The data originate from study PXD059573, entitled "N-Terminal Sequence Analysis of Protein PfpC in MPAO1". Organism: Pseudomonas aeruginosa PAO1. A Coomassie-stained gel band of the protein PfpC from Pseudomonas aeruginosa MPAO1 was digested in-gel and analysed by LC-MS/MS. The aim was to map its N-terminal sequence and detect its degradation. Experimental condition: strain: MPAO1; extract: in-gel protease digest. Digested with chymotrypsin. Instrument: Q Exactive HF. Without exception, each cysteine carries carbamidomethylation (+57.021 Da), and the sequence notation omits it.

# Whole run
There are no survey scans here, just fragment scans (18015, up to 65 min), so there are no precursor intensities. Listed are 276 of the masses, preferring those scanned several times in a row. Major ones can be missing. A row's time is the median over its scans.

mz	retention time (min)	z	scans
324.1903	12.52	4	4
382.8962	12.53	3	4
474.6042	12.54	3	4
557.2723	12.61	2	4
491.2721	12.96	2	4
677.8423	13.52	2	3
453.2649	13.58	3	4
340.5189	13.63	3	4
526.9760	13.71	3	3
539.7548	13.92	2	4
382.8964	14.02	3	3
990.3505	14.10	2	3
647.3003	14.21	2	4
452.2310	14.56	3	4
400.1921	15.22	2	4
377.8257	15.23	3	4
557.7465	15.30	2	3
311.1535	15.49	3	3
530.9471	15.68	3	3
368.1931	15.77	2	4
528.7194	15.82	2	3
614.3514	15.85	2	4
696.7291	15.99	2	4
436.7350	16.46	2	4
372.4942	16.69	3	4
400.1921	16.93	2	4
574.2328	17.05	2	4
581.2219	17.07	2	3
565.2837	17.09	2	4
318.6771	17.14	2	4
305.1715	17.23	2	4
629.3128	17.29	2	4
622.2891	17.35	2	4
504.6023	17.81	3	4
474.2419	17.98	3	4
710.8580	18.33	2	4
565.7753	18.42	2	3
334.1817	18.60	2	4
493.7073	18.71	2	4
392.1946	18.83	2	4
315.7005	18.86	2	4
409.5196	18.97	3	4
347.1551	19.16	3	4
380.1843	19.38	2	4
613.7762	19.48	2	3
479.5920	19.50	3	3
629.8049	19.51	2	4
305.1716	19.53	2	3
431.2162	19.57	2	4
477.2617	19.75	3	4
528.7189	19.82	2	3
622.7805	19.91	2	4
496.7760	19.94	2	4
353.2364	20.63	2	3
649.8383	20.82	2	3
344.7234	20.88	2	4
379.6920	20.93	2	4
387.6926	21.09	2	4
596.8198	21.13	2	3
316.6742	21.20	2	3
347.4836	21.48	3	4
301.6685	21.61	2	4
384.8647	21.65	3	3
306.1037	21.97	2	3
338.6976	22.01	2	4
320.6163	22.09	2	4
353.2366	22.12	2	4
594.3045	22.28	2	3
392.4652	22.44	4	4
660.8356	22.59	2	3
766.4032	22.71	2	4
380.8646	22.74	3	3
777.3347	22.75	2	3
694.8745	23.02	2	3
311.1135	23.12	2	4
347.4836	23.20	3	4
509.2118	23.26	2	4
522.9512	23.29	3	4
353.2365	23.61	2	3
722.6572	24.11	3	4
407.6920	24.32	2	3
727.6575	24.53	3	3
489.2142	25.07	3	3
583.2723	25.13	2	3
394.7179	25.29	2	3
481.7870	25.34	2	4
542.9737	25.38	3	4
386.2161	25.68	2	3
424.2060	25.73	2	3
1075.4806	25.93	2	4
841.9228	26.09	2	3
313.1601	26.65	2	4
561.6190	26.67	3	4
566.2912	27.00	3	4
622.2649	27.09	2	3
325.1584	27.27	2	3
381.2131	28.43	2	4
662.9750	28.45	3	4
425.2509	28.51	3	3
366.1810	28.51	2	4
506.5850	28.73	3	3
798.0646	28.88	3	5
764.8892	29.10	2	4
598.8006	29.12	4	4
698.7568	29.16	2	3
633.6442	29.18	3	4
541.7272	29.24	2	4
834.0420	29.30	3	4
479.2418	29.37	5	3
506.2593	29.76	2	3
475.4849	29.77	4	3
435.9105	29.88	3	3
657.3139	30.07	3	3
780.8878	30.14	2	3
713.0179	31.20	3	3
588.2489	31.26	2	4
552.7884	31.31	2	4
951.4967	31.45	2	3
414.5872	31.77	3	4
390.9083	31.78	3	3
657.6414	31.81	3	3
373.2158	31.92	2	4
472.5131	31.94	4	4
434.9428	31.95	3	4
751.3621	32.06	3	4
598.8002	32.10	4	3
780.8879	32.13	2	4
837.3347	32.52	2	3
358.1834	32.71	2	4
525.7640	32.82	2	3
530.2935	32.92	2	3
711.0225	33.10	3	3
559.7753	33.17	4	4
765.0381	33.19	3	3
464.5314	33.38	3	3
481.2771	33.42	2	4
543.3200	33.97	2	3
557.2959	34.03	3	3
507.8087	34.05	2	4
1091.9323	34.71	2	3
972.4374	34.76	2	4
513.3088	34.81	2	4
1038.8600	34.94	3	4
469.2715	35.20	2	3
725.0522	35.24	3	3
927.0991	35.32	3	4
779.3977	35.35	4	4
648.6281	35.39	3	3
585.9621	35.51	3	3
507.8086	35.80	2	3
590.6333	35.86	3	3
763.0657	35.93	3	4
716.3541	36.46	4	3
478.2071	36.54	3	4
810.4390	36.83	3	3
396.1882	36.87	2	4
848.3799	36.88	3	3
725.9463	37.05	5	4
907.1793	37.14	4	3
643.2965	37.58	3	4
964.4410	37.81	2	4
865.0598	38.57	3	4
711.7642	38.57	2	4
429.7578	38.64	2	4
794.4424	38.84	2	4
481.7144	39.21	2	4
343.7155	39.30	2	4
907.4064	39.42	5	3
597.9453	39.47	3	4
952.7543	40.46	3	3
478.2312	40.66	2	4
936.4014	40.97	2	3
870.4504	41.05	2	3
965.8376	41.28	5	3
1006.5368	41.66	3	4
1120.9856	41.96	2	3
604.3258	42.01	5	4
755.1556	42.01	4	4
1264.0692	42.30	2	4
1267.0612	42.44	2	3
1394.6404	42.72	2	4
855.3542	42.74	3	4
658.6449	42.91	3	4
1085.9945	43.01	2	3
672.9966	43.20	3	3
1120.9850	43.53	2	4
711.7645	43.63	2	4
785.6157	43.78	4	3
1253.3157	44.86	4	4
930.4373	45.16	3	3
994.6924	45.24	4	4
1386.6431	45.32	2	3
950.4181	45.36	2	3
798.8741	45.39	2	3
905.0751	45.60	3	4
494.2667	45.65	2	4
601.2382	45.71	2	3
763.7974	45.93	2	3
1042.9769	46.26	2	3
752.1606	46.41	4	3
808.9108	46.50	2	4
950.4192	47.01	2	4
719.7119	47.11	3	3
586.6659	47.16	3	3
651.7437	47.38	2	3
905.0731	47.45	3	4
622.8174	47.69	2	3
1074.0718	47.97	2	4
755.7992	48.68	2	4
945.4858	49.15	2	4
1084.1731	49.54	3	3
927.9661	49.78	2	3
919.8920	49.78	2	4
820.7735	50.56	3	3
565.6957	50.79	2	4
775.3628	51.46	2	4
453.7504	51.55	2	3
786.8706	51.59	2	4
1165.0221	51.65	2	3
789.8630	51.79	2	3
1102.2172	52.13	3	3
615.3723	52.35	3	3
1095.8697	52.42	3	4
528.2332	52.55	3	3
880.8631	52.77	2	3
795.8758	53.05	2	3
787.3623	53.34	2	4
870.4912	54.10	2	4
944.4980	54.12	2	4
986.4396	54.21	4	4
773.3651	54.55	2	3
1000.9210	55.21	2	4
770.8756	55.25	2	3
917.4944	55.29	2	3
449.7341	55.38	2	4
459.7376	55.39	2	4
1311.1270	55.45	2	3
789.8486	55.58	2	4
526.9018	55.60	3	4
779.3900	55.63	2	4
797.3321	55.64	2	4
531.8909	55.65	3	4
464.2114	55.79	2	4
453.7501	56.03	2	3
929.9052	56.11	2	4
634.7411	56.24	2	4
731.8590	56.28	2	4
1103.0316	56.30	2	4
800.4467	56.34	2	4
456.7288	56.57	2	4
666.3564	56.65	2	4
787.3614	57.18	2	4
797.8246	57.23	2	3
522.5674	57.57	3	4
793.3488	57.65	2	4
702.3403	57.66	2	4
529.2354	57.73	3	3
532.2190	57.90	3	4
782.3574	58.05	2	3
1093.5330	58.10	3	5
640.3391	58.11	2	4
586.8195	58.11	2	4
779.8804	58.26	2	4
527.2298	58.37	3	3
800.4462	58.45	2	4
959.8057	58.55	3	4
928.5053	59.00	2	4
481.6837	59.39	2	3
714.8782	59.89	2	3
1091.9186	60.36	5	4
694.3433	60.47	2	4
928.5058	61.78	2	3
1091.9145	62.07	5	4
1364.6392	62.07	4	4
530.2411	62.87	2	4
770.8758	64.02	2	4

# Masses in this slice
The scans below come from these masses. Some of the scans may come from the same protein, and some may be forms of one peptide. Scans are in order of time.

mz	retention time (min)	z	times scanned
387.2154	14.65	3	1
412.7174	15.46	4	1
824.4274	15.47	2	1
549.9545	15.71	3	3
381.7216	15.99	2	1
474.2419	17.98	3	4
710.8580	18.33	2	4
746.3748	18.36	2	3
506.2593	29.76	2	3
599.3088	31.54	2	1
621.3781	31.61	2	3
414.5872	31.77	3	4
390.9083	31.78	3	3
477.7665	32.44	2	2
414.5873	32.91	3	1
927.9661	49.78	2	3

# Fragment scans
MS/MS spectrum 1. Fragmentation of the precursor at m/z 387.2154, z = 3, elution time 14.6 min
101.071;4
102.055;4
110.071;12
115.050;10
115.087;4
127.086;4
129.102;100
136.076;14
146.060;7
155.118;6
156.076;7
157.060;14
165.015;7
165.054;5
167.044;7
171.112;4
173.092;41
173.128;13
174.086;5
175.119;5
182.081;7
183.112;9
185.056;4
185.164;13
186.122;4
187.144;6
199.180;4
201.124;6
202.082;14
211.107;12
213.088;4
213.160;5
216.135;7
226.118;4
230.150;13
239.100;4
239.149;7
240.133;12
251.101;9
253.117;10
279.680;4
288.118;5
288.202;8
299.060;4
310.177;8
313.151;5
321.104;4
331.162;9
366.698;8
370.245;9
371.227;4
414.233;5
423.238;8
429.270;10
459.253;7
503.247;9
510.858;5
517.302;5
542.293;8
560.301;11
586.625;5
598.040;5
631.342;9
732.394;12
Peak identities: 173.092 [y2 +PG]; 288.118 [y3 +D]; 503.247 [y5 +SK]; 631.342 [y6 +K]; 732.394 [y7 +T]; 366.698 [y7 2+]; 423.238 [y8 2+ +I]; 202.082 [b2 +NS]; 414.233 [y8-H2O 2+]; 185.056 [b2-NH3]; 174.086 [a2]; 313.151 [internal SKD-H2O]; 331.162 [internal SKD]; 459.253 [internal KSKD]
Candidates:
* NSLITKSKDPG, 99%

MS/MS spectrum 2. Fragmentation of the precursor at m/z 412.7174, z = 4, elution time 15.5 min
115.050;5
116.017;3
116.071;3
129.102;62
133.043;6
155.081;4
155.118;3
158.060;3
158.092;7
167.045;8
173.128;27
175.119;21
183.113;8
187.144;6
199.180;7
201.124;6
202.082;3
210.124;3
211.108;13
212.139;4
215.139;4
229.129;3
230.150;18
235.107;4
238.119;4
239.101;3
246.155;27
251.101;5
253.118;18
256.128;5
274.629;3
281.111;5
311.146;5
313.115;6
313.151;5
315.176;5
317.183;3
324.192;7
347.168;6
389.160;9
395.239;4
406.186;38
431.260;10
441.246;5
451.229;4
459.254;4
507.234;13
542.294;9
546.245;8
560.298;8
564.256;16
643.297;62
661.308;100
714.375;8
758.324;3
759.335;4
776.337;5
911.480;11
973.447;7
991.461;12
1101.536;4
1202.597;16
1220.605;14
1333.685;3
Compared with scan 1, the neutral mass is about 488.22 Da heavier. Recurring here: scan 1's b2. Shifted by that mass: scan 1's y2 to 661.308 (y6 here), y3 to 776.337 (y7 here), y5 to 991.461 (y9 here), y7 to 1220.605 (y11 here).
Peak identities: 175.119 [y1 +R]; 246.155 [y2 +A]; 406.186 [y3 +C]; 507.234 [y4 +T]; 564.256 [y5 +G]; 661.308 [y6 +P]; 776.337 [y7 +D]; 991.461 [y9 +SK]; 1220.605 [y11 +TK]; 1333.685 [y12 +I]; 202.082 [b2 +NS]; 158.092 [y1-NH3]; 229.129 [y2-NH3]; 389.160 [y3-NH3]; 546.245 [y5-H2O]; 643.297 [y6-H2O]; 758.324 [y7-H2O]; 973.447 [y9-H2O]; 1202.597 [y11-H2O]; 155.081 [internal PG]; 173.128 [internal SL-CO]; 183.113 [internal SL-H2O]; 187.144 [internal IT-CO]; 201.124 [internal SL]; 212.139 [internal TK-H2O]; 215.139 [internal IT]; 230.150 [internal TK]; 238.119 [internal PGT-H2O]; 256.128 [internal PGT]; 317.183 [internal TKS]; 459.254 [internal KSKD]; 133.043 [imm C(cam)]
Candidates:
* NSLITKSKDPGTCAR, 99%

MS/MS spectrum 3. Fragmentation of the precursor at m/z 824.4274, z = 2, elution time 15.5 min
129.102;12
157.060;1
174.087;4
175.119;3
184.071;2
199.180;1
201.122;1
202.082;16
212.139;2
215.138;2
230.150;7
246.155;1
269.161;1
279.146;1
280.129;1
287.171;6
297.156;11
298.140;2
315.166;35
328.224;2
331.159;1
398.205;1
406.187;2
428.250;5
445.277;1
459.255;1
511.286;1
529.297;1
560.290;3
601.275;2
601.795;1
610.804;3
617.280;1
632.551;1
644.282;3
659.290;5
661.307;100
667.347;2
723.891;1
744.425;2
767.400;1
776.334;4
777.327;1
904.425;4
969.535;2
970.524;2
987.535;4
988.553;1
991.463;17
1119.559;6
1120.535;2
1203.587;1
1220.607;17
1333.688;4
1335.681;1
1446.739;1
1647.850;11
The same neutral mass as scan 2, in a different charge state and at about the same time. Recurring here: scan 2's y1, y2, y3, y6, y7, y9, y11 and y12.
Peak identities: 175.119 [y1 +R]; 246.155 [y2 +A]; 406.187 [y3 +C]; 661.307 [y6 +PGT]; 776.334 [y7 +D]; 904.425 [y8 +K]; 991.463 [y9 +S]; 1119.559 [y10 +K]; 560.290 [y10 2+]; 1220.607 [y11 +T]; 610.804 [y11 2+]; 1333.688 [y12 +I]; 667.347 [y12 2+]; 723.891 [y13 2+ +L]; 767.400 [y14 2+ +S]; 202.082 [b2 +NS]; 315.166 [b3 +L]; 428.250 [b4 +I]; 529.297 [b5 +T]; 744.425 [b7 +KS]; 987.535 [b9 +KD]; 644.282 [y6-NH3]; 1203.587 [y11-NH3]; 601.795 [y11-H2O 2+]; 184.071 [b2-H2O]; 297.156 [b3-H2O]; 298.140 [b3-NH3]; 511.286 [b5-H2O]; 969.535 [b9-H2O]; 970.524 [b9-NH3]; 174.087 [a2]; 287.171 [a3]; 1647.850 [prec]; 201.122 [internal SL]; 212.139 [internal TK-H2O]; 215.138 [internal IT]; 230.150 [internal TK]; 328.224 [internal LIT]; 331.159 [internal SKD]; 398.205 [internal KDPG]; 445.277 [internal TKSK]; 459.255 [internal KSKD]
Candidates:
* NSLITKSKDPGTCAR, 99%

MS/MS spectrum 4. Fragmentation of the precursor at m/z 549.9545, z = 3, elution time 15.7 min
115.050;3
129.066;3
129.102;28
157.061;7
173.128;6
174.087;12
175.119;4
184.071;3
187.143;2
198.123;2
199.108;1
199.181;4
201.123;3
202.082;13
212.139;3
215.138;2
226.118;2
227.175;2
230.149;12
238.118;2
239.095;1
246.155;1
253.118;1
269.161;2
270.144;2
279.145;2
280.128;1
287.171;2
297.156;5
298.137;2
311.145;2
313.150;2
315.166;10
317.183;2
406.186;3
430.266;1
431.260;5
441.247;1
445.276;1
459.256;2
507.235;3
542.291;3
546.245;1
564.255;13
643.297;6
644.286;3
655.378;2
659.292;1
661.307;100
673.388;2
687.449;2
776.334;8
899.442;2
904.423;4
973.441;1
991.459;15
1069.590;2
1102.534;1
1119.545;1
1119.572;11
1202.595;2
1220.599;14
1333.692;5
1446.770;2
Same neutral mass as scan 2, at another charge and at about the same time. The peaks in common include that scan's y3, y4, y5, y6, y7, y9, y11 and y12.
Peak identities: 175.119 [y1 +R]; 246.155 [y2 +A]; 406.186 [y3 +C]; 507.235 [y4 +T]; 564.255 [y5 +G]; 661.307 [y6 +P]; 776.334 [y7 +D]; 904.423 [y8 +K]; 991.459 [y9 +S]; 1119.545 [y10 +K]; 1220.599 [y11 +T]; 1333.692 [y12 +I]; 1446.770 [y13 +L]; 202.082 [b2 +NS]; 315.166 [b3 +L]; 546.245 [y5-H2O]; 643.297 [y6-H2O]; 644.286 [y6-NH3]; 973.441 [y9-H2O]; 1102.534 [y10-NH3]; 1202.595 [y11-H2O]; 184.071 [b2-H2O]; 297.156 [b3-H2O]; 298.137 [b3-NH3]; 174.087 [a2]; 287.171 [a3]; 173.128 [internal SL-CO]; 187.143 [internal IT-CO]; 199.181 [internal LI-CO]; 201.123 [internal SL]; 212.139 [internal TK-H2O]; 215.138 [internal IT]; 227.175 [internal LI]; 230.149 [internal TK]; 317.183 [internal TKS]; 430.266 [internal ITKS]; 445.276 [internal TKSK]; 459.256 [internal KSKD]
Candidates:
* NSLITKSKDPGTCAR, 99%

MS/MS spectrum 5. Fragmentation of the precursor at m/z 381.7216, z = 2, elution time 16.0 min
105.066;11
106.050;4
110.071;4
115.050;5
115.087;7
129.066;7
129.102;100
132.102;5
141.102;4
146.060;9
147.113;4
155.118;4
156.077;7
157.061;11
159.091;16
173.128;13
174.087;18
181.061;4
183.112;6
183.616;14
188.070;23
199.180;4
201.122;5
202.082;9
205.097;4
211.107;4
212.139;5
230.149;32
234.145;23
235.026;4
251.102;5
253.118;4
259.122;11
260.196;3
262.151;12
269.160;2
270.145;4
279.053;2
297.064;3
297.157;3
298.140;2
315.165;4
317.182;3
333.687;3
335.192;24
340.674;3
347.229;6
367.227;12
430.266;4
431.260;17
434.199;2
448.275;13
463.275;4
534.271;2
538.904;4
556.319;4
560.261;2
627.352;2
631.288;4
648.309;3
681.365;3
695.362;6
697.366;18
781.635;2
Against scan 1, this peptide measures about 397.20 Da lighter. Recurring here: scan 1's b2. Moved by the same mass: scan 1's y5 to 106.050 (y1 here), y6 to 234.145 (y2 here), y7 to 335.192 (y3 here).
Peak identities: 106.050 [y1 +S]; 234.145 [y2 +K]; 335.192 [y3 +T]; 448.275 [y4 +I]; 202.082 [b2 +NS]; 315.165 [b3 +L]; 317.182 [y3-H2O]; 430.266 [y4-H2O]; 297.157 [b3-H2O]; 298.140 [b3-NH3]; 174.087 [a2]
Candidates:
* NSLITKS, 99%

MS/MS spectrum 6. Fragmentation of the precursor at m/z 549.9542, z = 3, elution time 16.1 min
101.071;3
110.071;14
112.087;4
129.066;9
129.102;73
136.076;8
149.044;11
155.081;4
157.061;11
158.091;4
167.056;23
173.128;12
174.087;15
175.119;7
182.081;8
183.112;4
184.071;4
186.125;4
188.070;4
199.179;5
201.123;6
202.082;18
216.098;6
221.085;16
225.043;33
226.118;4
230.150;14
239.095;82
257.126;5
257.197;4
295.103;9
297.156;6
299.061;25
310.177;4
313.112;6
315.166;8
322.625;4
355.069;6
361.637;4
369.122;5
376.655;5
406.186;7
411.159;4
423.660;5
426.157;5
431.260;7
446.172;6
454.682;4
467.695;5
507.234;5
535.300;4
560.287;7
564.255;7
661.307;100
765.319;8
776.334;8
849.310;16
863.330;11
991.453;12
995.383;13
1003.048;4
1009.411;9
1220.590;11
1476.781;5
The same neutral mass as scan 2, in a different charge state. Shared peaks include scan 2's b2, y1, y3, y4, y5, y6, y7 and y9.
Peak identities: 175.119 [y1 +R]; 406.186 [y3 +CA]; 507.234 [y4 +T]; 564.255 [y5 +G]; 661.307 [y6 +P]; 776.334 [y7 +D]; 991.453 [y9 +SK]; 560.287 [y10 2+ +K]; 202.082 [b2 +NS]; 315.166 [b3 +L]; 158.091 [y1-NH3]; 184.071 [b2-H2O]; 297.156 [b3-H2O]; 174.087 [a2]; 112.087 [imm R-NH3]
Candidates:
* NSLITKSKDPGTCAR, 99%

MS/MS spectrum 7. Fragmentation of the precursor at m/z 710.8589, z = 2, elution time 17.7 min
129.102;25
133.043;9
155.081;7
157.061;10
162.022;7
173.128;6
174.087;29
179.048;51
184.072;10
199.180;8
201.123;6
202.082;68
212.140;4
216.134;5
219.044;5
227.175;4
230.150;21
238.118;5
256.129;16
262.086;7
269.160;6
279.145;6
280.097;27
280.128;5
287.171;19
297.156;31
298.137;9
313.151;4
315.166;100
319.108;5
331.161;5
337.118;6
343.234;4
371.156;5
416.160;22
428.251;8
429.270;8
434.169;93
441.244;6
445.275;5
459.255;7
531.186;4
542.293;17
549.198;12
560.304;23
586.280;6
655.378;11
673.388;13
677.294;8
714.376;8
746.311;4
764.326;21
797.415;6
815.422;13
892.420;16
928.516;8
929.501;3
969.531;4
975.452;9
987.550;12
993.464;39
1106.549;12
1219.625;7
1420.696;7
Compared with scan 3, the neutral mass is about 227.14 Da lighter. The peaks in common include scan 3's b2, b3, b4 and b9. Moved by the same mass: that scan's y3 to 179.048 (y1 here), y6 to 434.169 (y4 here), y7 to 549.198 (y5 here), y8 to 677.294 (y6 here), y9 to 764.326 (y7 here).
Peak identities: 179.048 [y1 +C]; 280.097 [y2 +T]; 337.118 [y3 +G]; 434.169 [y4 +P]; 549.198 [y5 +D]; 677.294 [y6 +K]; 764.326 [y7 +S]; 892.420 [y8 +K]; 993.464 [y9 +T]; 1106.549 [y10 +I]; 1219.625 [y11 +L]; 202.082 [b2 +NS]; 315.166 [b3 +L]; 428.251 [b4 +I]; 987.550 [b9]; 262.086 [y2-H2O]; 319.108 [y3-H2O]; 416.160 [y4-H2O]; 531.186 [y5-H2O]; 746.311 [y7-H2O]; 975.452 [y9-H2O]; 184.072 [b2-H2O]; 297.156 [b3-H2O]; 298.137 [b3-NH3]; 969.531 [b9-H2O]; 174.087 [a2]; 287.171 [a3]; 155.081 [internal PG]; 173.128 [internal SL-CO]; 199.180 [internal LI-CO]; 201.123 [internal SL]; 212.140 [internal TK-H2O]; 216.134 [internal KS]; 227.175 [internal LI]; 230.150 [internal TK]; 238.118 [internal PGT-H2O]; 256.129 [internal PGT]; 313.151 [internal SKD-H2O]; 331.161 [internal SKD]; 343.234 [internal ITK]; 371.156 [internal DPGT]; 445.275 [internal TKSK]; 459.255 [internal KSKD]; 133.043 [imm C(cam)]
Candidates:
* NSLITKSKDPGTC, 99%

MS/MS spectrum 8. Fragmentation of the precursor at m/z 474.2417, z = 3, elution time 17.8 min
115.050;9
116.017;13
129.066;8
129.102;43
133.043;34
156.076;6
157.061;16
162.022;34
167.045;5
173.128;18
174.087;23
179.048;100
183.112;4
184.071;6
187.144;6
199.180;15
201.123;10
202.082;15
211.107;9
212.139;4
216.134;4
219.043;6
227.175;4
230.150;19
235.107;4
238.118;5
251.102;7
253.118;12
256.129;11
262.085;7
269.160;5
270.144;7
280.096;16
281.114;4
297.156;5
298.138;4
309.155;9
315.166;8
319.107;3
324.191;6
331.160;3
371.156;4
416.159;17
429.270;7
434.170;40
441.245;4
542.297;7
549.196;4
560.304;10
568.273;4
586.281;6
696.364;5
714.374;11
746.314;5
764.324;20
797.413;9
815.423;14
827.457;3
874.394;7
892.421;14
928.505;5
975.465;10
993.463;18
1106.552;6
The same neutral mass as scan 7, at another charge and at about the same time. Recurring here: scan 7's y1, y2, y4, y5, y7, y8, y9 and y10.
Peak identities: 179.048 [y1 +C]; 280.096 [y2 +T]; 434.170 [y4 +PG]; 549.196 [y5 +D]; 764.324 [y7 +SK]; 892.421 [y8 +K]; 993.463 [y9 +T]; 1106.552 [y10 +I]; 202.082 [b2 +NS]; 315.166 [b3 +L]; 262.085 [y2-H2O]; 319.107 [y3-H2O]; 416.159 [y4-H2O]; 746.314 [y7-H2O]; 184.071 [b2-H2O]; 297.156 [b3-H2O]; 298.138 [b3-NH3]; 174.087 [a2]; 173.128 [internal SL-CO]; 183.112 [internal SL-H2O]; 199.180 [internal LI-CO]; 201.123 [internal SL]; 212.139 [internal TK-H2O]; 216.134 [internal KS]; 227.175 [internal LI]; 230.150 [internal TK]; 238.118 [internal PGT-H2O]; 256.129 [internal PGT]; 331.160 [internal SKD]; 371.156 [internal DPGT]; 133.043 [imm C(cam)]
Candidates:
* NSLITKSKDPGTC, 99%

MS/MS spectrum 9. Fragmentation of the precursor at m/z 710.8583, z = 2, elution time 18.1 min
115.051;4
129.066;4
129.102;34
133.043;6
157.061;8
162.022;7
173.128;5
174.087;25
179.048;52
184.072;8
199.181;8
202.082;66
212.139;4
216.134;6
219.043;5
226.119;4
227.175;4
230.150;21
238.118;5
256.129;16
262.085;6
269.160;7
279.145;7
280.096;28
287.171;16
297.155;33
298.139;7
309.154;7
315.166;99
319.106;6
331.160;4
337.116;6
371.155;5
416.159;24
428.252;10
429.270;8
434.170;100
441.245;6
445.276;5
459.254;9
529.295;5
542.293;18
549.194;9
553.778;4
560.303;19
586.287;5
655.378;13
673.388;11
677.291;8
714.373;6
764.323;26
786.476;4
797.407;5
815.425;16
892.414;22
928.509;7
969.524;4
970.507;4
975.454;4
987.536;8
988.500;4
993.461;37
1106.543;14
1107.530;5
Same precursor as scan 7 and at about the same time. Recurring here: scan 7's y3, y4, y5, y6, y7, y8, y9 and y10.
Peak identities: 179.048 [y1 +C]; 280.096 [y2 +T]; 337.116 [y3 +G]; 434.170 [y4 +P]; 549.194 [y5 +D]; 677.291 [y6 +K]; 764.323 [y7 +S]; 892.414 [y8 +K]; 993.461 [y9 +T]; 1106.543 [y10 +I]; 553.778 [y10 2+]; 202.082 [b2 +NS]; 315.166 [b3 +L]; 428.252 [b4 +I]; 529.295 [b5 +T]; 987.536 [b9]; 262.085 [y2-H2O]; 319.106 [y3-H2O]; 416.159 [y4-H2O]; 975.454 [y9-H2O]; 184.072 [b2-H2O]; 297.155 [b3-H2O]; 298.139 [b3-NH3]; 969.524 [b9-H2O]; 970.507 [b9-NH3]; 174.087 [a2]; 287.171 [a3]; 199.181 [internal LI-CO]; 212.139 [internal TK-H2O]; 216.134 [internal KS]; 227.175 [internal LI]; 230.150 [internal TK]; 238.118 [internal PGT-H2O]; 256.129 [internal PGT]; 331.160 [internal SKD]; 371.155 [internal DPGT]; 445.276 [internal TKSK]; 459.254 [internal KSKD]; 133.043 [imm C(cam)]
Candidates:
* NSLITKSKDPGTC, 99%

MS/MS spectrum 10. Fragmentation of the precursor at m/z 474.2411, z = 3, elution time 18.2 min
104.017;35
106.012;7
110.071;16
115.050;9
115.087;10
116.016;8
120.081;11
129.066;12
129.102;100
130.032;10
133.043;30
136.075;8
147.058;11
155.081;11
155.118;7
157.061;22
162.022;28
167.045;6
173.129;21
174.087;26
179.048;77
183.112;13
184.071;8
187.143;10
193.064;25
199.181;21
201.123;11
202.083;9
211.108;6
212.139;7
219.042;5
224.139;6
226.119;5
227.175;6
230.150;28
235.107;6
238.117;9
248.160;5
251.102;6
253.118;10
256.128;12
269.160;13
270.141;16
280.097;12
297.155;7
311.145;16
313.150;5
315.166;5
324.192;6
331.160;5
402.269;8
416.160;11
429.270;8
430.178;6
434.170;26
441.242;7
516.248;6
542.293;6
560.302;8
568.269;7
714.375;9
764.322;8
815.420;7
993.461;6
The same neutral mass as scan 9, at another charge and at about the same time. Recurring here: that scan's b2, b3, y1, y2, y4, y7 and y9.
Peak identities: 179.048 [y1 +C]; 280.097 [y2 +T]; 434.170 [y4 +PG]; 764.322 [y7 +SKD]; 993.461 [y9 +TK]; 202.083 [b2 +NS]; 315.166 [b3 +L]; 416.160 [y4-H2O]; 184.071 [b2-H2O]; 297.155 [b3-H2O]; 174.087 [a2]; 238.117 [internal PGT-H2O]; 256.128 [internal PGT]; 313.150 [internal SKD-H2O]; 331.160 [internal SKD]; 133.043 [imm C(cam)]
Candidates:
* NSLITKSKDPGTC, 99%

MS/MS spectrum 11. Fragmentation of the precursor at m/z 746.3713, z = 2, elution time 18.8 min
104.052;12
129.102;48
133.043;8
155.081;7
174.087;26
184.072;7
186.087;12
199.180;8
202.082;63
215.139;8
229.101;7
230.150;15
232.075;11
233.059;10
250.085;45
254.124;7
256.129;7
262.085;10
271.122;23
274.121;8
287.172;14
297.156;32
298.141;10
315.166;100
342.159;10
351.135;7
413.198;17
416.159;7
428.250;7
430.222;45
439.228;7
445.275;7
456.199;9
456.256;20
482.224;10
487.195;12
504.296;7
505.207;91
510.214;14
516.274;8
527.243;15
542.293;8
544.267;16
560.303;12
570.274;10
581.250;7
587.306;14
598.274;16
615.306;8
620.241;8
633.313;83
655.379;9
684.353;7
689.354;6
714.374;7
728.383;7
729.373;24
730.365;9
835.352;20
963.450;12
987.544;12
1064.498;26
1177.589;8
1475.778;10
Compared with scan 8, the neutral mass is about 71.02 Da heavier. The peaks in common include that scan's b2 and b3. Shifted by that mass: that scan's y4 to 505.207 (y5 here), y7 to 835.352 (y8 here), y8 to 963.450 (y9 here), y9 to 1064.498 (y10 here), y10 to 1177.589 (y11 here).
Peak identities: 250.085 [y2 +CA]; 351.135 [y3 +T]; 505.207 [y5 +PG]; 620.241 [y6 +D]; 835.352 [y8 +SK]; 963.450 [y9 +K]; 482.224 [y9 2+]; 1064.498 [y10 +T]; 1177.589 [y11 +I]; 689.354 [y13 2+ +SL]; 202.082 [b2 +NS]; 315.166 [b3 +L]; 428.250 [b4 +I]; 987.544 [b9]; 232.075 [y2-H2O]; 487.195 [y5-H2O]; 184.072 [b2-H2O]; 297.156 [b3-H2O]; 298.141 [b3-NH3]; 174.087 [a2]; 287.172 [a3]; 155.081 [internal PG]; 215.139 [internal IT]; 230.150 [internal TK]; 256.129 [internal PGT]; 262.085 [internal TC]; 416.159 [internal PGTC]; 445.275 [internal TKSK]; 133.043 [imm C(cam)]
Candidates:
* NSLITKSKDPGTCA, 90%

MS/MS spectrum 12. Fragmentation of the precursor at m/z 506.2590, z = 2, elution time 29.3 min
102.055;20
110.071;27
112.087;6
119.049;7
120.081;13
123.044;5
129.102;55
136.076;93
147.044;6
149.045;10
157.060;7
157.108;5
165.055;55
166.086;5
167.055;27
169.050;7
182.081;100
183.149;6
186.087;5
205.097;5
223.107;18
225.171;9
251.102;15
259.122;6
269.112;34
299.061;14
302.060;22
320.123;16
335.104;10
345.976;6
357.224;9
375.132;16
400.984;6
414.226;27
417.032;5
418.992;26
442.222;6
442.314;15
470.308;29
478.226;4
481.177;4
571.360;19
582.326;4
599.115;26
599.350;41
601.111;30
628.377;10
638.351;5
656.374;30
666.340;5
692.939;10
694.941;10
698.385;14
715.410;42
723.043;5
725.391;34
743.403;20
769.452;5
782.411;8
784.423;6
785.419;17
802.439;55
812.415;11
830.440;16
Peak identities: 182.081 [y1 +Y]; 269.112 [y2 +S]; 357.224 [b3 +RLS]; 470.308 [b4 +L]; 599.350 [b5 +E]; 656.374 [b6 +G]; 743.403 [b7 +S]; 830.440 [b8 +S]; 251.102 [y2-H2O]; 582.326 [b5-NH3]; 725.391 [b7-H2O]; 442.314 [a4]; 628.377 [a6]; 715.410 [a7]; 802.439 [a8]; 102.055 [imm E]; 112.087 [imm R-NH3]; 136.076 [imm Y]
Candidates:
* RLSLEGSSY, 99%

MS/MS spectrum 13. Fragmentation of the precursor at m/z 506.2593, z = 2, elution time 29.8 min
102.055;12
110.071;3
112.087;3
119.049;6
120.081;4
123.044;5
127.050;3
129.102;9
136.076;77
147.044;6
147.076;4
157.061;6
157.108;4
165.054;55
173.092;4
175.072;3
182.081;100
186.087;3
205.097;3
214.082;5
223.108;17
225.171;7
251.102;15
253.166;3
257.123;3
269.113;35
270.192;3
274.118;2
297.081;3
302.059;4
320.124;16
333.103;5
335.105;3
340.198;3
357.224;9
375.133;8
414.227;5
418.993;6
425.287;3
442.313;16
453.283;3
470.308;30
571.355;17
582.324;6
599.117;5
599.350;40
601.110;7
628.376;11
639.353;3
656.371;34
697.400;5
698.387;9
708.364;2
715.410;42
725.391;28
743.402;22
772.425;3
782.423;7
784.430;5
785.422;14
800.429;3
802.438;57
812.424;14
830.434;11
Same precursor as scan 12 and at about the same time. Recurring here: scan 12's b3, b4, b5, b6, b7, b8, y1 and y2.
Peak identities: 182.081 [y1 +Y]; 269.113 [y2 +S]; 270.192 [b2 +RL]; 357.224 [b3 +S]; 470.308 [b4 +L]; 599.350 [b5 +E]; 656.371 [b6 +G]; 743.402 [b7 +S]; 830.434 [b8 +S]; 251.102 [y2-H2O]; 253.166 [b2-NH3]; 340.198 [b3-NH3]; 453.283 [b4-NH3]; 582.324 [b5-NH3]; 725.391 [b7-H2O]; 812.424 [b8-H2O]; 442.313 [a4]; 571.355 [a5]; 628.376 [a6]; 715.410 [a7]; 802.438 [a8]; 147.076 [internal SS-CO]; 157.061 [internal SS-H2O]; 175.072 [internal SS]; 102.055 [imm E]; 112.087 [imm R-NH3]; 136.076 [imm Y]
Candidates:
* RLSLEGSSY, 99%

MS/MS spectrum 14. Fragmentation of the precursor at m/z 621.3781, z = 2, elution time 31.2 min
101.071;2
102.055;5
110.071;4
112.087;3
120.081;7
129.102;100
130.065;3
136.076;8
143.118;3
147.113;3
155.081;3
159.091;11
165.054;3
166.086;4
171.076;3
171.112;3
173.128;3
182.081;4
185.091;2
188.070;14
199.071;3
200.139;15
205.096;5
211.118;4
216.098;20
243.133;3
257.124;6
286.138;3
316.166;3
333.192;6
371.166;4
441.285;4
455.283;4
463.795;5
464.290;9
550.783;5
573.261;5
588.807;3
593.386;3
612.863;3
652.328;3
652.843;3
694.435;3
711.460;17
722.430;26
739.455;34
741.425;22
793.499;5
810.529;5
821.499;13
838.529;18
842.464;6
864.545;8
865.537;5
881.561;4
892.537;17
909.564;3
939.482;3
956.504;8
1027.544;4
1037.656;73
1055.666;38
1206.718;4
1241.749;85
Peak identities: 205.096 [y1 +W]; 333.192 [y2 +K]; 739.455 [b6]; 838.529 [b7 +V]; 909.564 [b8 +A]; 455.283 [b8 2+]; 1037.656 [b9 +K]; 316.166 [y2-NH3]; 211.118 [b2-NH3]; 593.386 [b5-NH3]; 722.430 [b6-NH3]; 821.499 [b7-NH3]; 892.537 [b8-NH3]; 711.460 [a6]; 810.529 [a7]; 881.561 [a8]; 612.863 [prec-NH3 2+]; 1241.749 [prec]; 102.055 [imm E]; 112.087 [imm R-NH3]; 159.091 [imm W]
Candidates:
* ARRLIEVAKW, 90%

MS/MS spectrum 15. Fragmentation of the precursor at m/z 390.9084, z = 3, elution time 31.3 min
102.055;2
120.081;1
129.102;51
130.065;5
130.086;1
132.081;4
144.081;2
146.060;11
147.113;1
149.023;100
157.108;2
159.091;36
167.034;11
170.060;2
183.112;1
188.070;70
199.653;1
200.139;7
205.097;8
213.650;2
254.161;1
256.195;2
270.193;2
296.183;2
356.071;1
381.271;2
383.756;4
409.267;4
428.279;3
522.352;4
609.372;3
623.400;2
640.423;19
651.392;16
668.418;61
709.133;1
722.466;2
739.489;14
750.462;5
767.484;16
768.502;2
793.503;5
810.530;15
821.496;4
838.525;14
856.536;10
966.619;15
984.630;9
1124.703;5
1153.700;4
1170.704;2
Compared with scan 14, this peptide measures about 71.04 Da lighter. The peaks in common include scan 14's y1. Shifted by that mass: scan 14's b6 to 668.418 (b5 here), b7 to 767.484 (b6 here), b8 to 838.525 (b7 here), b9 to 966.619 (b8 here).
Peak identities: 205.097 [y1 +W]; 157.108 [b2 2+ +RR]; 213.650 [b3 2+ +L]; 270.193 [b4 2+ +I]; 668.418 [b5 +E]; 767.484 [b6 +V]; 838.525 [b7 +A]; 966.619 [b8 +K]; 296.183 [b2-NH3]; 409.267 [b3-NH3]; 522.352 [b4-NH3]; 651.392 [b5-NH3]; 750.462 [b6-NH3]; 821.496 [b7-NH3]; 640.423 [a5]; 739.489 [a6]; 810.530 [a7]; 1170.704 [prec]; 102.055 [imm E]; 159.091 [imm W]
Candidates:
* RRLIEVAKW, 99%

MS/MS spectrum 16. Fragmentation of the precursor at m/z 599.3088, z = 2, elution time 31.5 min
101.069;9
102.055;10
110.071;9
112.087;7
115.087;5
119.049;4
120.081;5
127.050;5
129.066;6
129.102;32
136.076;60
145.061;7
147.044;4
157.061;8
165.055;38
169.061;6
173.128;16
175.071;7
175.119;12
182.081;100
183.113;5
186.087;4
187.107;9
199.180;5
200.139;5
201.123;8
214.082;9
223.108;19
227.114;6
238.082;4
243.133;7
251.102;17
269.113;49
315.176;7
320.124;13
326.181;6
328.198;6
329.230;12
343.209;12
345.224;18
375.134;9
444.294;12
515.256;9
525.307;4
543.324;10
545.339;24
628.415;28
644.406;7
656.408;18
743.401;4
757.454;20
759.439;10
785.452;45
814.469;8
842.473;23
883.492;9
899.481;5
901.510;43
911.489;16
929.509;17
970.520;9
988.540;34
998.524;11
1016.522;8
Against scan 13, this peptide measures about 186.10 Da heavier. The peaks in common include that scan's y1 and y2. Moved by the same mass: that scan's b3 to 543.324 (b5 here), b4 to 656.408 (b6 here), b5 to 785.452 (b7 here), b6 to 842.473 (b8 here), b7 to 929.509 (b9 here).
Peak identities: 182.081 [y1 +Y]; 269.113 [y2 +S]; 187.107 [b2 +VS]; 343.209 [b3 +R]; 543.324 [b5 +LS]; 656.408 [b6 +L]; 785.452 [b7 +E]; 842.473 [b8 +G]; 929.509 [b9 +S]; 251.102 [y2-H2O]; 326.181 [b3-NH3]; 911.489 [b9-H2O]; 998.524 [b10-H2O]; 628.415 [a6]; 757.454 [a7]; 901.510 [a9]; 127.050 [internal GS-H2O]; 145.061 [internal GS]; 157.061 [internal SS-H2O]; 173.128 [internal LS-CO]; 175.071 [internal SS]; 183.113 [internal LS-H2O]; 201.123 [internal LS]; 243.133 [internal LE]; 102.055 [imm E]; 112.087 [imm R-NH3]; 136.076 [imm Y]
Candidates:
* VSRLSLEGSSY, 99%

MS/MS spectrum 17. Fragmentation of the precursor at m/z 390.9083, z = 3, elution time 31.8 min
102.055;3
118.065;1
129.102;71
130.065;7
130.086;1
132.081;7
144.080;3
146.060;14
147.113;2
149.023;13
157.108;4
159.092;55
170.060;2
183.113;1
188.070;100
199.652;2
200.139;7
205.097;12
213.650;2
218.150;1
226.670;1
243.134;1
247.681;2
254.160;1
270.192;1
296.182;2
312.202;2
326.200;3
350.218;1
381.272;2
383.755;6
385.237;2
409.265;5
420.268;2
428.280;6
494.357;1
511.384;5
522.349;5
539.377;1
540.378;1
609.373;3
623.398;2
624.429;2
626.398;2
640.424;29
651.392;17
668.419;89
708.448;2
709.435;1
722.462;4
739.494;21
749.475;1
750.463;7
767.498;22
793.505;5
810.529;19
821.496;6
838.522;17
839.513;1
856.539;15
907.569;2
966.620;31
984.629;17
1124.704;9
The same precursor as scan 15 and at about the same time. Recurring here: scan 15's b2 2+, b3 2+, b4 2+, b5, b7, b8 and y1.
Peak identities: 205.097 [y1 +W]; 157.108 [b2 2+ +RR]; 213.650 [b3 2+ +L]; 539.377 [b4 +I]; 270.192 [b4 2+]; 668.419 [b5 +E]; 838.522 [b7 +VA]; 966.620 [b8 +K]; 296.182 [b2-NH3]; 409.265 [b3-NH3]; 522.349 [b4-NH3]; 651.392 [b5-NH3]; 326.200 [b5-NH3 2+]; 749.475 [b6-H2O]; 750.463 [b6-NH3]; 821.496 [b7-NH3]; 511.384 [a4]; 640.424 [a5]; 810.529 [a7]; 200.139 [internal AK]; 243.134 [internal IE]; 102.055 [imm E]; 159.092 [imm W]
Candidates:
* RRLIEVAKW, 99%

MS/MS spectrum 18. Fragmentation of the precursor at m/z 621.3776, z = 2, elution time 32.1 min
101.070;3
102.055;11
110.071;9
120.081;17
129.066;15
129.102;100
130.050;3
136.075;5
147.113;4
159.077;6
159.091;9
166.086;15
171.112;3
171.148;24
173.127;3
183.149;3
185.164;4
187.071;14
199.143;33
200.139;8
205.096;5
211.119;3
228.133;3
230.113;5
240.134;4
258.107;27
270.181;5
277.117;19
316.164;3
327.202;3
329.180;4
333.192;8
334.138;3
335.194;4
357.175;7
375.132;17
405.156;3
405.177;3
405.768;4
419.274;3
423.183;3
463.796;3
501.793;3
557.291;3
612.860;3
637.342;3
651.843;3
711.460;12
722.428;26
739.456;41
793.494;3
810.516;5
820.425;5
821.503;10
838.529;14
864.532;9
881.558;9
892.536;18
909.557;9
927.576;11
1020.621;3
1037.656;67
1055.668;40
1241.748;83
The same precursor as scan 14. Recurring here: that scan's b6, b7, b8, b9, y1 and y2.
Peak identities: 205.096 [y1 +W]; 333.192 [y2 +K]; 739.456 [b6]; 838.529 [b7 +V]; 909.557 [b8 +A]; 1037.656 [b9 +K]; 316.164 [y2-NH3]; 211.119 [b2-NH3]; 722.428 [b6-NH3]; 821.503 [b7-NH3]; 892.536 [b8-NH3]; 1020.621 [b9-NH3]; 711.460 [a6]; 612.860 [prec-NH3 2+]; 1241.748 [prec]; 102.055 [imm E]; 159.091 [imm W]
Candidates:
* ARRLIEVAKW, 90%

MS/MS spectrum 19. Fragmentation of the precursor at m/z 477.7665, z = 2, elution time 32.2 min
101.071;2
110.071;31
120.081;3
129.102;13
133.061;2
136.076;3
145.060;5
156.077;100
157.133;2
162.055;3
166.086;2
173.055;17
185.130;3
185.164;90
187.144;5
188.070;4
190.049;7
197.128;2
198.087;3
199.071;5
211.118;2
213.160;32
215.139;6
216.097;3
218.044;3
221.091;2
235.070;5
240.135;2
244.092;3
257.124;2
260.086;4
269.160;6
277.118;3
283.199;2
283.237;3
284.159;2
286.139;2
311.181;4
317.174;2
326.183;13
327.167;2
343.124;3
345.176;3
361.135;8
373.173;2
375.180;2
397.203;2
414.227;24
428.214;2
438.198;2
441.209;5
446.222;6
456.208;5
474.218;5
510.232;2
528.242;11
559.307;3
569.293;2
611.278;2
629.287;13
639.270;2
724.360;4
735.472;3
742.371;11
Peak identities: 156.077 [y1 +H]; 269.160 [y2 +I]; 326.183 [y3 +G]; 441.209 [y4 +D]; 528.242 [y5 +S]; 629.287 [y6 +T]; 742.371 [y7 +L]; 213.160 [b2 +IV]; 510.232 [y5-H2O]; 611.278 [y6-H2O]; 724.360 [y7-H2O]; 185.164 [a2]; 145.060 [internal DG-CO]; 173.055 [internal DG]; 187.144 [internal LT-CO]; 197.128 [internal LT-H2O]; 215.139 [internal LT]; 260.086 [internal SDG]; 286.139 [internal DGI]; 361.135 [internal TSDG]; 373.173 [internal SDGI]; 110.071 [imm H]
Candidates:
* IVLTSDGIH, 99%

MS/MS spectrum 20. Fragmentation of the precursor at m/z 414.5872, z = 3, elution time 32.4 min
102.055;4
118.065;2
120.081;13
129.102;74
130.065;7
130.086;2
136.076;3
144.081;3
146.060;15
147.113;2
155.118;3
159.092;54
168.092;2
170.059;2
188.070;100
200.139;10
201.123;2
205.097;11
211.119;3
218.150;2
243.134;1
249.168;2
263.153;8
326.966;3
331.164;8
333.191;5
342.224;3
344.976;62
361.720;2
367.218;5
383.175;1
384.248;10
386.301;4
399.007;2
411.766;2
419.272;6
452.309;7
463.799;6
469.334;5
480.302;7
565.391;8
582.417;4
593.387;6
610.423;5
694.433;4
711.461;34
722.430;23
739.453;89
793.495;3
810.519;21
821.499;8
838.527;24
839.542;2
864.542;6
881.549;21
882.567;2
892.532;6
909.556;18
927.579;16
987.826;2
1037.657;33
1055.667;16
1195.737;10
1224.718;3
The same neutral mass as scan 18, at another charge and at about the same time. Recurring here: scan 18's b6, b7, b8, b9, y1 and y2.
Peak identities: 205.097 [y1 +W]; 333.191 [y2 +K]; 384.248 [b3 +ARR]; 249.168 [b4 2+ +L]; 610.423 [b5 +I]; 739.453 [b6 +E]; 838.527 [b7 +V]; 909.556 [b8 +A]; 1037.657 [b9 +K]; 211.119 [b2-NH3]; 367.218 [b3-NH3]; 480.302 [b4-NH3]; 593.387 [b5-NH3]; 722.430 [b6-NH3]; 361.720 [b6-NH3 2+]; 821.499 [b7-NH3]; 892.532 [b8-NH3]; 582.417 [a5]; 711.461 [a6]; 102.055 [imm E]; 159.092 [imm W]
Candidates:
* ARRLIEVAKW, 99%

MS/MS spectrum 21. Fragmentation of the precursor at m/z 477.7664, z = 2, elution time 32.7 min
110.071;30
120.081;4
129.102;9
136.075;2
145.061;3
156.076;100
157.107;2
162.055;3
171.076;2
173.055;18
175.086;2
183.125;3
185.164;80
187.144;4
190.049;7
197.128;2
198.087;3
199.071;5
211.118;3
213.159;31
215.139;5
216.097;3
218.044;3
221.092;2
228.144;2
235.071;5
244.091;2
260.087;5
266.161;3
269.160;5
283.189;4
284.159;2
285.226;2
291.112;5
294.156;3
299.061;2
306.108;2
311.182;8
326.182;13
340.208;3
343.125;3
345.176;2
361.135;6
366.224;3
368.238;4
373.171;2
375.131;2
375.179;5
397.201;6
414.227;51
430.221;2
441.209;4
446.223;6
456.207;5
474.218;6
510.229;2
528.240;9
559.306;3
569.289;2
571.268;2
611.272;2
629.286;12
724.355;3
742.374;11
Same precursor as scan 19 and at about the same time. Recurring here: that scan's b2, y1, y2, y3, y4, y5, y6 and y7.
Peak identities: 156.076 [y1 +H]; 269.160 [y2 +I]; 326.182 [y3 +G]; 441.209 [y4 +D]; 528.240 [y5 +S]; 629.286 [y6 +T]; 742.374 [y7 +L]; 213.159 [b2 +IV]; 510.229 [y5-H2O]; 611.272 [y6-H2O]; 724.355 [y7-H2O]; 185.164 [a2]; 145.061 [internal DG-CO]; 173.055 [internal DG]; 187.144 [internal LT-CO]; 197.128 [internal LT-H2O]; 215.139 [internal LT]; 260.087 [internal SDG]; 361.135 [internal TSDG]; 373.171 [internal SDGI]; 110.071 [imm H]
Candidates:
* IVLTSDGIH, 99%

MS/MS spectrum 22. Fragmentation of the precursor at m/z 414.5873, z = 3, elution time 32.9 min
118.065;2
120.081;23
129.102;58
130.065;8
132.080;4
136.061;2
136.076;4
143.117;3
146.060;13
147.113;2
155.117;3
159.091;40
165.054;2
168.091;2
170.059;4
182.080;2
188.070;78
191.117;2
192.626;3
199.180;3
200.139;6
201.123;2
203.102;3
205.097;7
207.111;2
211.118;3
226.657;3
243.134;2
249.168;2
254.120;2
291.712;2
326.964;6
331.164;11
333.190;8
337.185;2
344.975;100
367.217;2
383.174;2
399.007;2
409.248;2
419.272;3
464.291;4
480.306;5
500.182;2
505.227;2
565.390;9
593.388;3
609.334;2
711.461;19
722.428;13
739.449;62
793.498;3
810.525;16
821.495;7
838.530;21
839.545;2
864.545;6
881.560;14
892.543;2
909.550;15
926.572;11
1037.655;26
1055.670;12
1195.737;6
The same precursor as scan 20 and at about the same time. Shared peaks include that scan's b4 2+, b6, b7, b8, b9, y1 and y2.
Peak identities: 205.097 [y1 +W]; 333.190 [y2 +K]; 192.626 [b3 2+ +ARR]; 249.168 [b4 2+ +L]; 739.449 [b6 +IE]; 838.530 [b7 +V]; 909.550 [b8 +A]; 1037.655 [b9 +K]; 211.118 [b2-NH3]; 367.217 [b3-NH3]; 480.306 [b4-NH3]; 593.388 [b5-NH3]; 722.428 [b6-NH3]; 821.495 [b7-NH3]; 892.543 [b8-NH3]; 711.461 [a6]; 810.525 [a7]; 881.560 [a8]; 159.091 [imm W]
Candidates:
* ARRLIEVAKW, 99%

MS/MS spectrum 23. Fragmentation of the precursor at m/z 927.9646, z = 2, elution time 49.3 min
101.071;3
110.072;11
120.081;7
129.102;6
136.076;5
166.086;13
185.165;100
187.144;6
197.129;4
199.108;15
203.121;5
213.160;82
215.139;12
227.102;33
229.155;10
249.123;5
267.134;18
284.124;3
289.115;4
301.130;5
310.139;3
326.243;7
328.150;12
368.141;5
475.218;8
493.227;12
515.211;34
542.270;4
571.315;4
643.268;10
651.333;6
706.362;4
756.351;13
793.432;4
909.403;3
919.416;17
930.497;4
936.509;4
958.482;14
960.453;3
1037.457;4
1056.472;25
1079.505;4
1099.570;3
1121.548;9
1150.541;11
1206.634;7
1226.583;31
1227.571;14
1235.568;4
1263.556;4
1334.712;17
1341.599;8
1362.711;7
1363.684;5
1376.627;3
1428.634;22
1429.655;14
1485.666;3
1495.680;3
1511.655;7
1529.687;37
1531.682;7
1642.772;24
Compared with scan 19, the neutral mass is about 900.40 Da heavier. Recurring here: that scan's b2. Moved by the same mass: that scan's y1 to 1056.472 (y8 here), y3 to 1226.583 (y10 here), y4 to 1341.599 (y11 here), y5 to 1428.634 (y12 here), y6 to 1529.687 (y13 here).
Peak identities: 166.086 [y1 +F]; 267.134 [y2 +T]; 515.211 [y4 +PE[+21.9819]]; 643.268 [y5 +Q]; 756.351 [y6 +L]; 919.416 [y7 +Y]; 1056.472 [y8 +H]; 1226.583 [y10 +GI]; 1341.599 [y11 +D]; 1428.634 [y12 +S]; 1529.687 [y13 +T]; 1642.772 [y14 +L]; 213.160 [b2 +IV]; 326.243 [b3 +L]; 936.509 [b9]; 1099.570 [b10 +Y]; 249.123 [y2-H2O]; 185.165 [a2]; 187.144 [internal LT-CO]; 197.129 [internal LT-H2O]; 215.139 [internal LT]; 301.130 [internal HY]; 542.270 [internal HYLQ]; 101.071 [imm Q]; 110.072 [imm H]; 120.081 [imm F]; 136.076 [imm Y]
Candidates:
* IVLTSDGIHYLQPETF, carrying a sodium ion in place of a proton (+21.982 Da) at an undetermined site, 90%

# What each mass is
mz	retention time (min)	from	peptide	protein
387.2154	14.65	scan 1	NSLITKSKDPG	Putative 2C-like protein phosphatase (C6JW52)
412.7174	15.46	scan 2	NSLITKSKDPGTCAR	Putative 2C-like protein phosphatase (C6JW52)
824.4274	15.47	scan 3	NSLITKSKDPGTCAR	Putative 2C-like protein phosphatase (C6JW52)
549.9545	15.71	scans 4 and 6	NSLITKSKDPGTCAR	Putative 2C-like protein phosphatase (C6JW52)
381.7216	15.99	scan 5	NSLITKS	Putative 2C-like protein phosphatase (C6JW52)
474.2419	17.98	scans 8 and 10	NSLITKSKDPGTC	Putative 2C-like protein phosphatase (C6JW52)
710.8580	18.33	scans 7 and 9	NSLITKSKDPGTC	Putative 2C-like protein phosphatase (C6JW52)
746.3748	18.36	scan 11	NSLITKSKDPGTCA	Putative 2C-like protein phosphatase (C6JW52)
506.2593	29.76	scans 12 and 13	RLSLEGSSY	Putative 2C-like protein phosphatase (C6JW52)
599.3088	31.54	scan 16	VSRLSLEGSSY	Putative 2C-like protein phosphatase (C6JW52)
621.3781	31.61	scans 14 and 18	ARRLIEVAKW	Putative 2C-like protein phosphatase (C6JW52)
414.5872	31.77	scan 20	ARRLIEVAKW	Putative 2C-like protein phosphatase (C6JW52)
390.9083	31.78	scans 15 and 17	RRLIEVAKW	Putative 2C-like protein phosphatase (C6JW52)
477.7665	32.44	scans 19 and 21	IVLTSDGIH	Putative 2C-like protein phosphatase (C6JW52)
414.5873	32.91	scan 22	ARRLIEVAKW	Putative 2C-like protein phosphatase (C6JW52)
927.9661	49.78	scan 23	IVLTSDGIHYLQPETF with a sodium ion in place of a proton (+21.982 Da); the site is not settled	Putative 2C-like protein phosphatase (C6JW52)

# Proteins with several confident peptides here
- Scans 1, 2, 3, 4, 5, 6, 7, 8, 9, 10, 11, 12, 13, 14, 15, 16, 17, 18, 19, 20, 21, 22 and 23: 11 peptides of Putative 2C-like protein phosphatase (PA4673.14, C6JW52). These scans cover residues 201-250 of its 365 residues.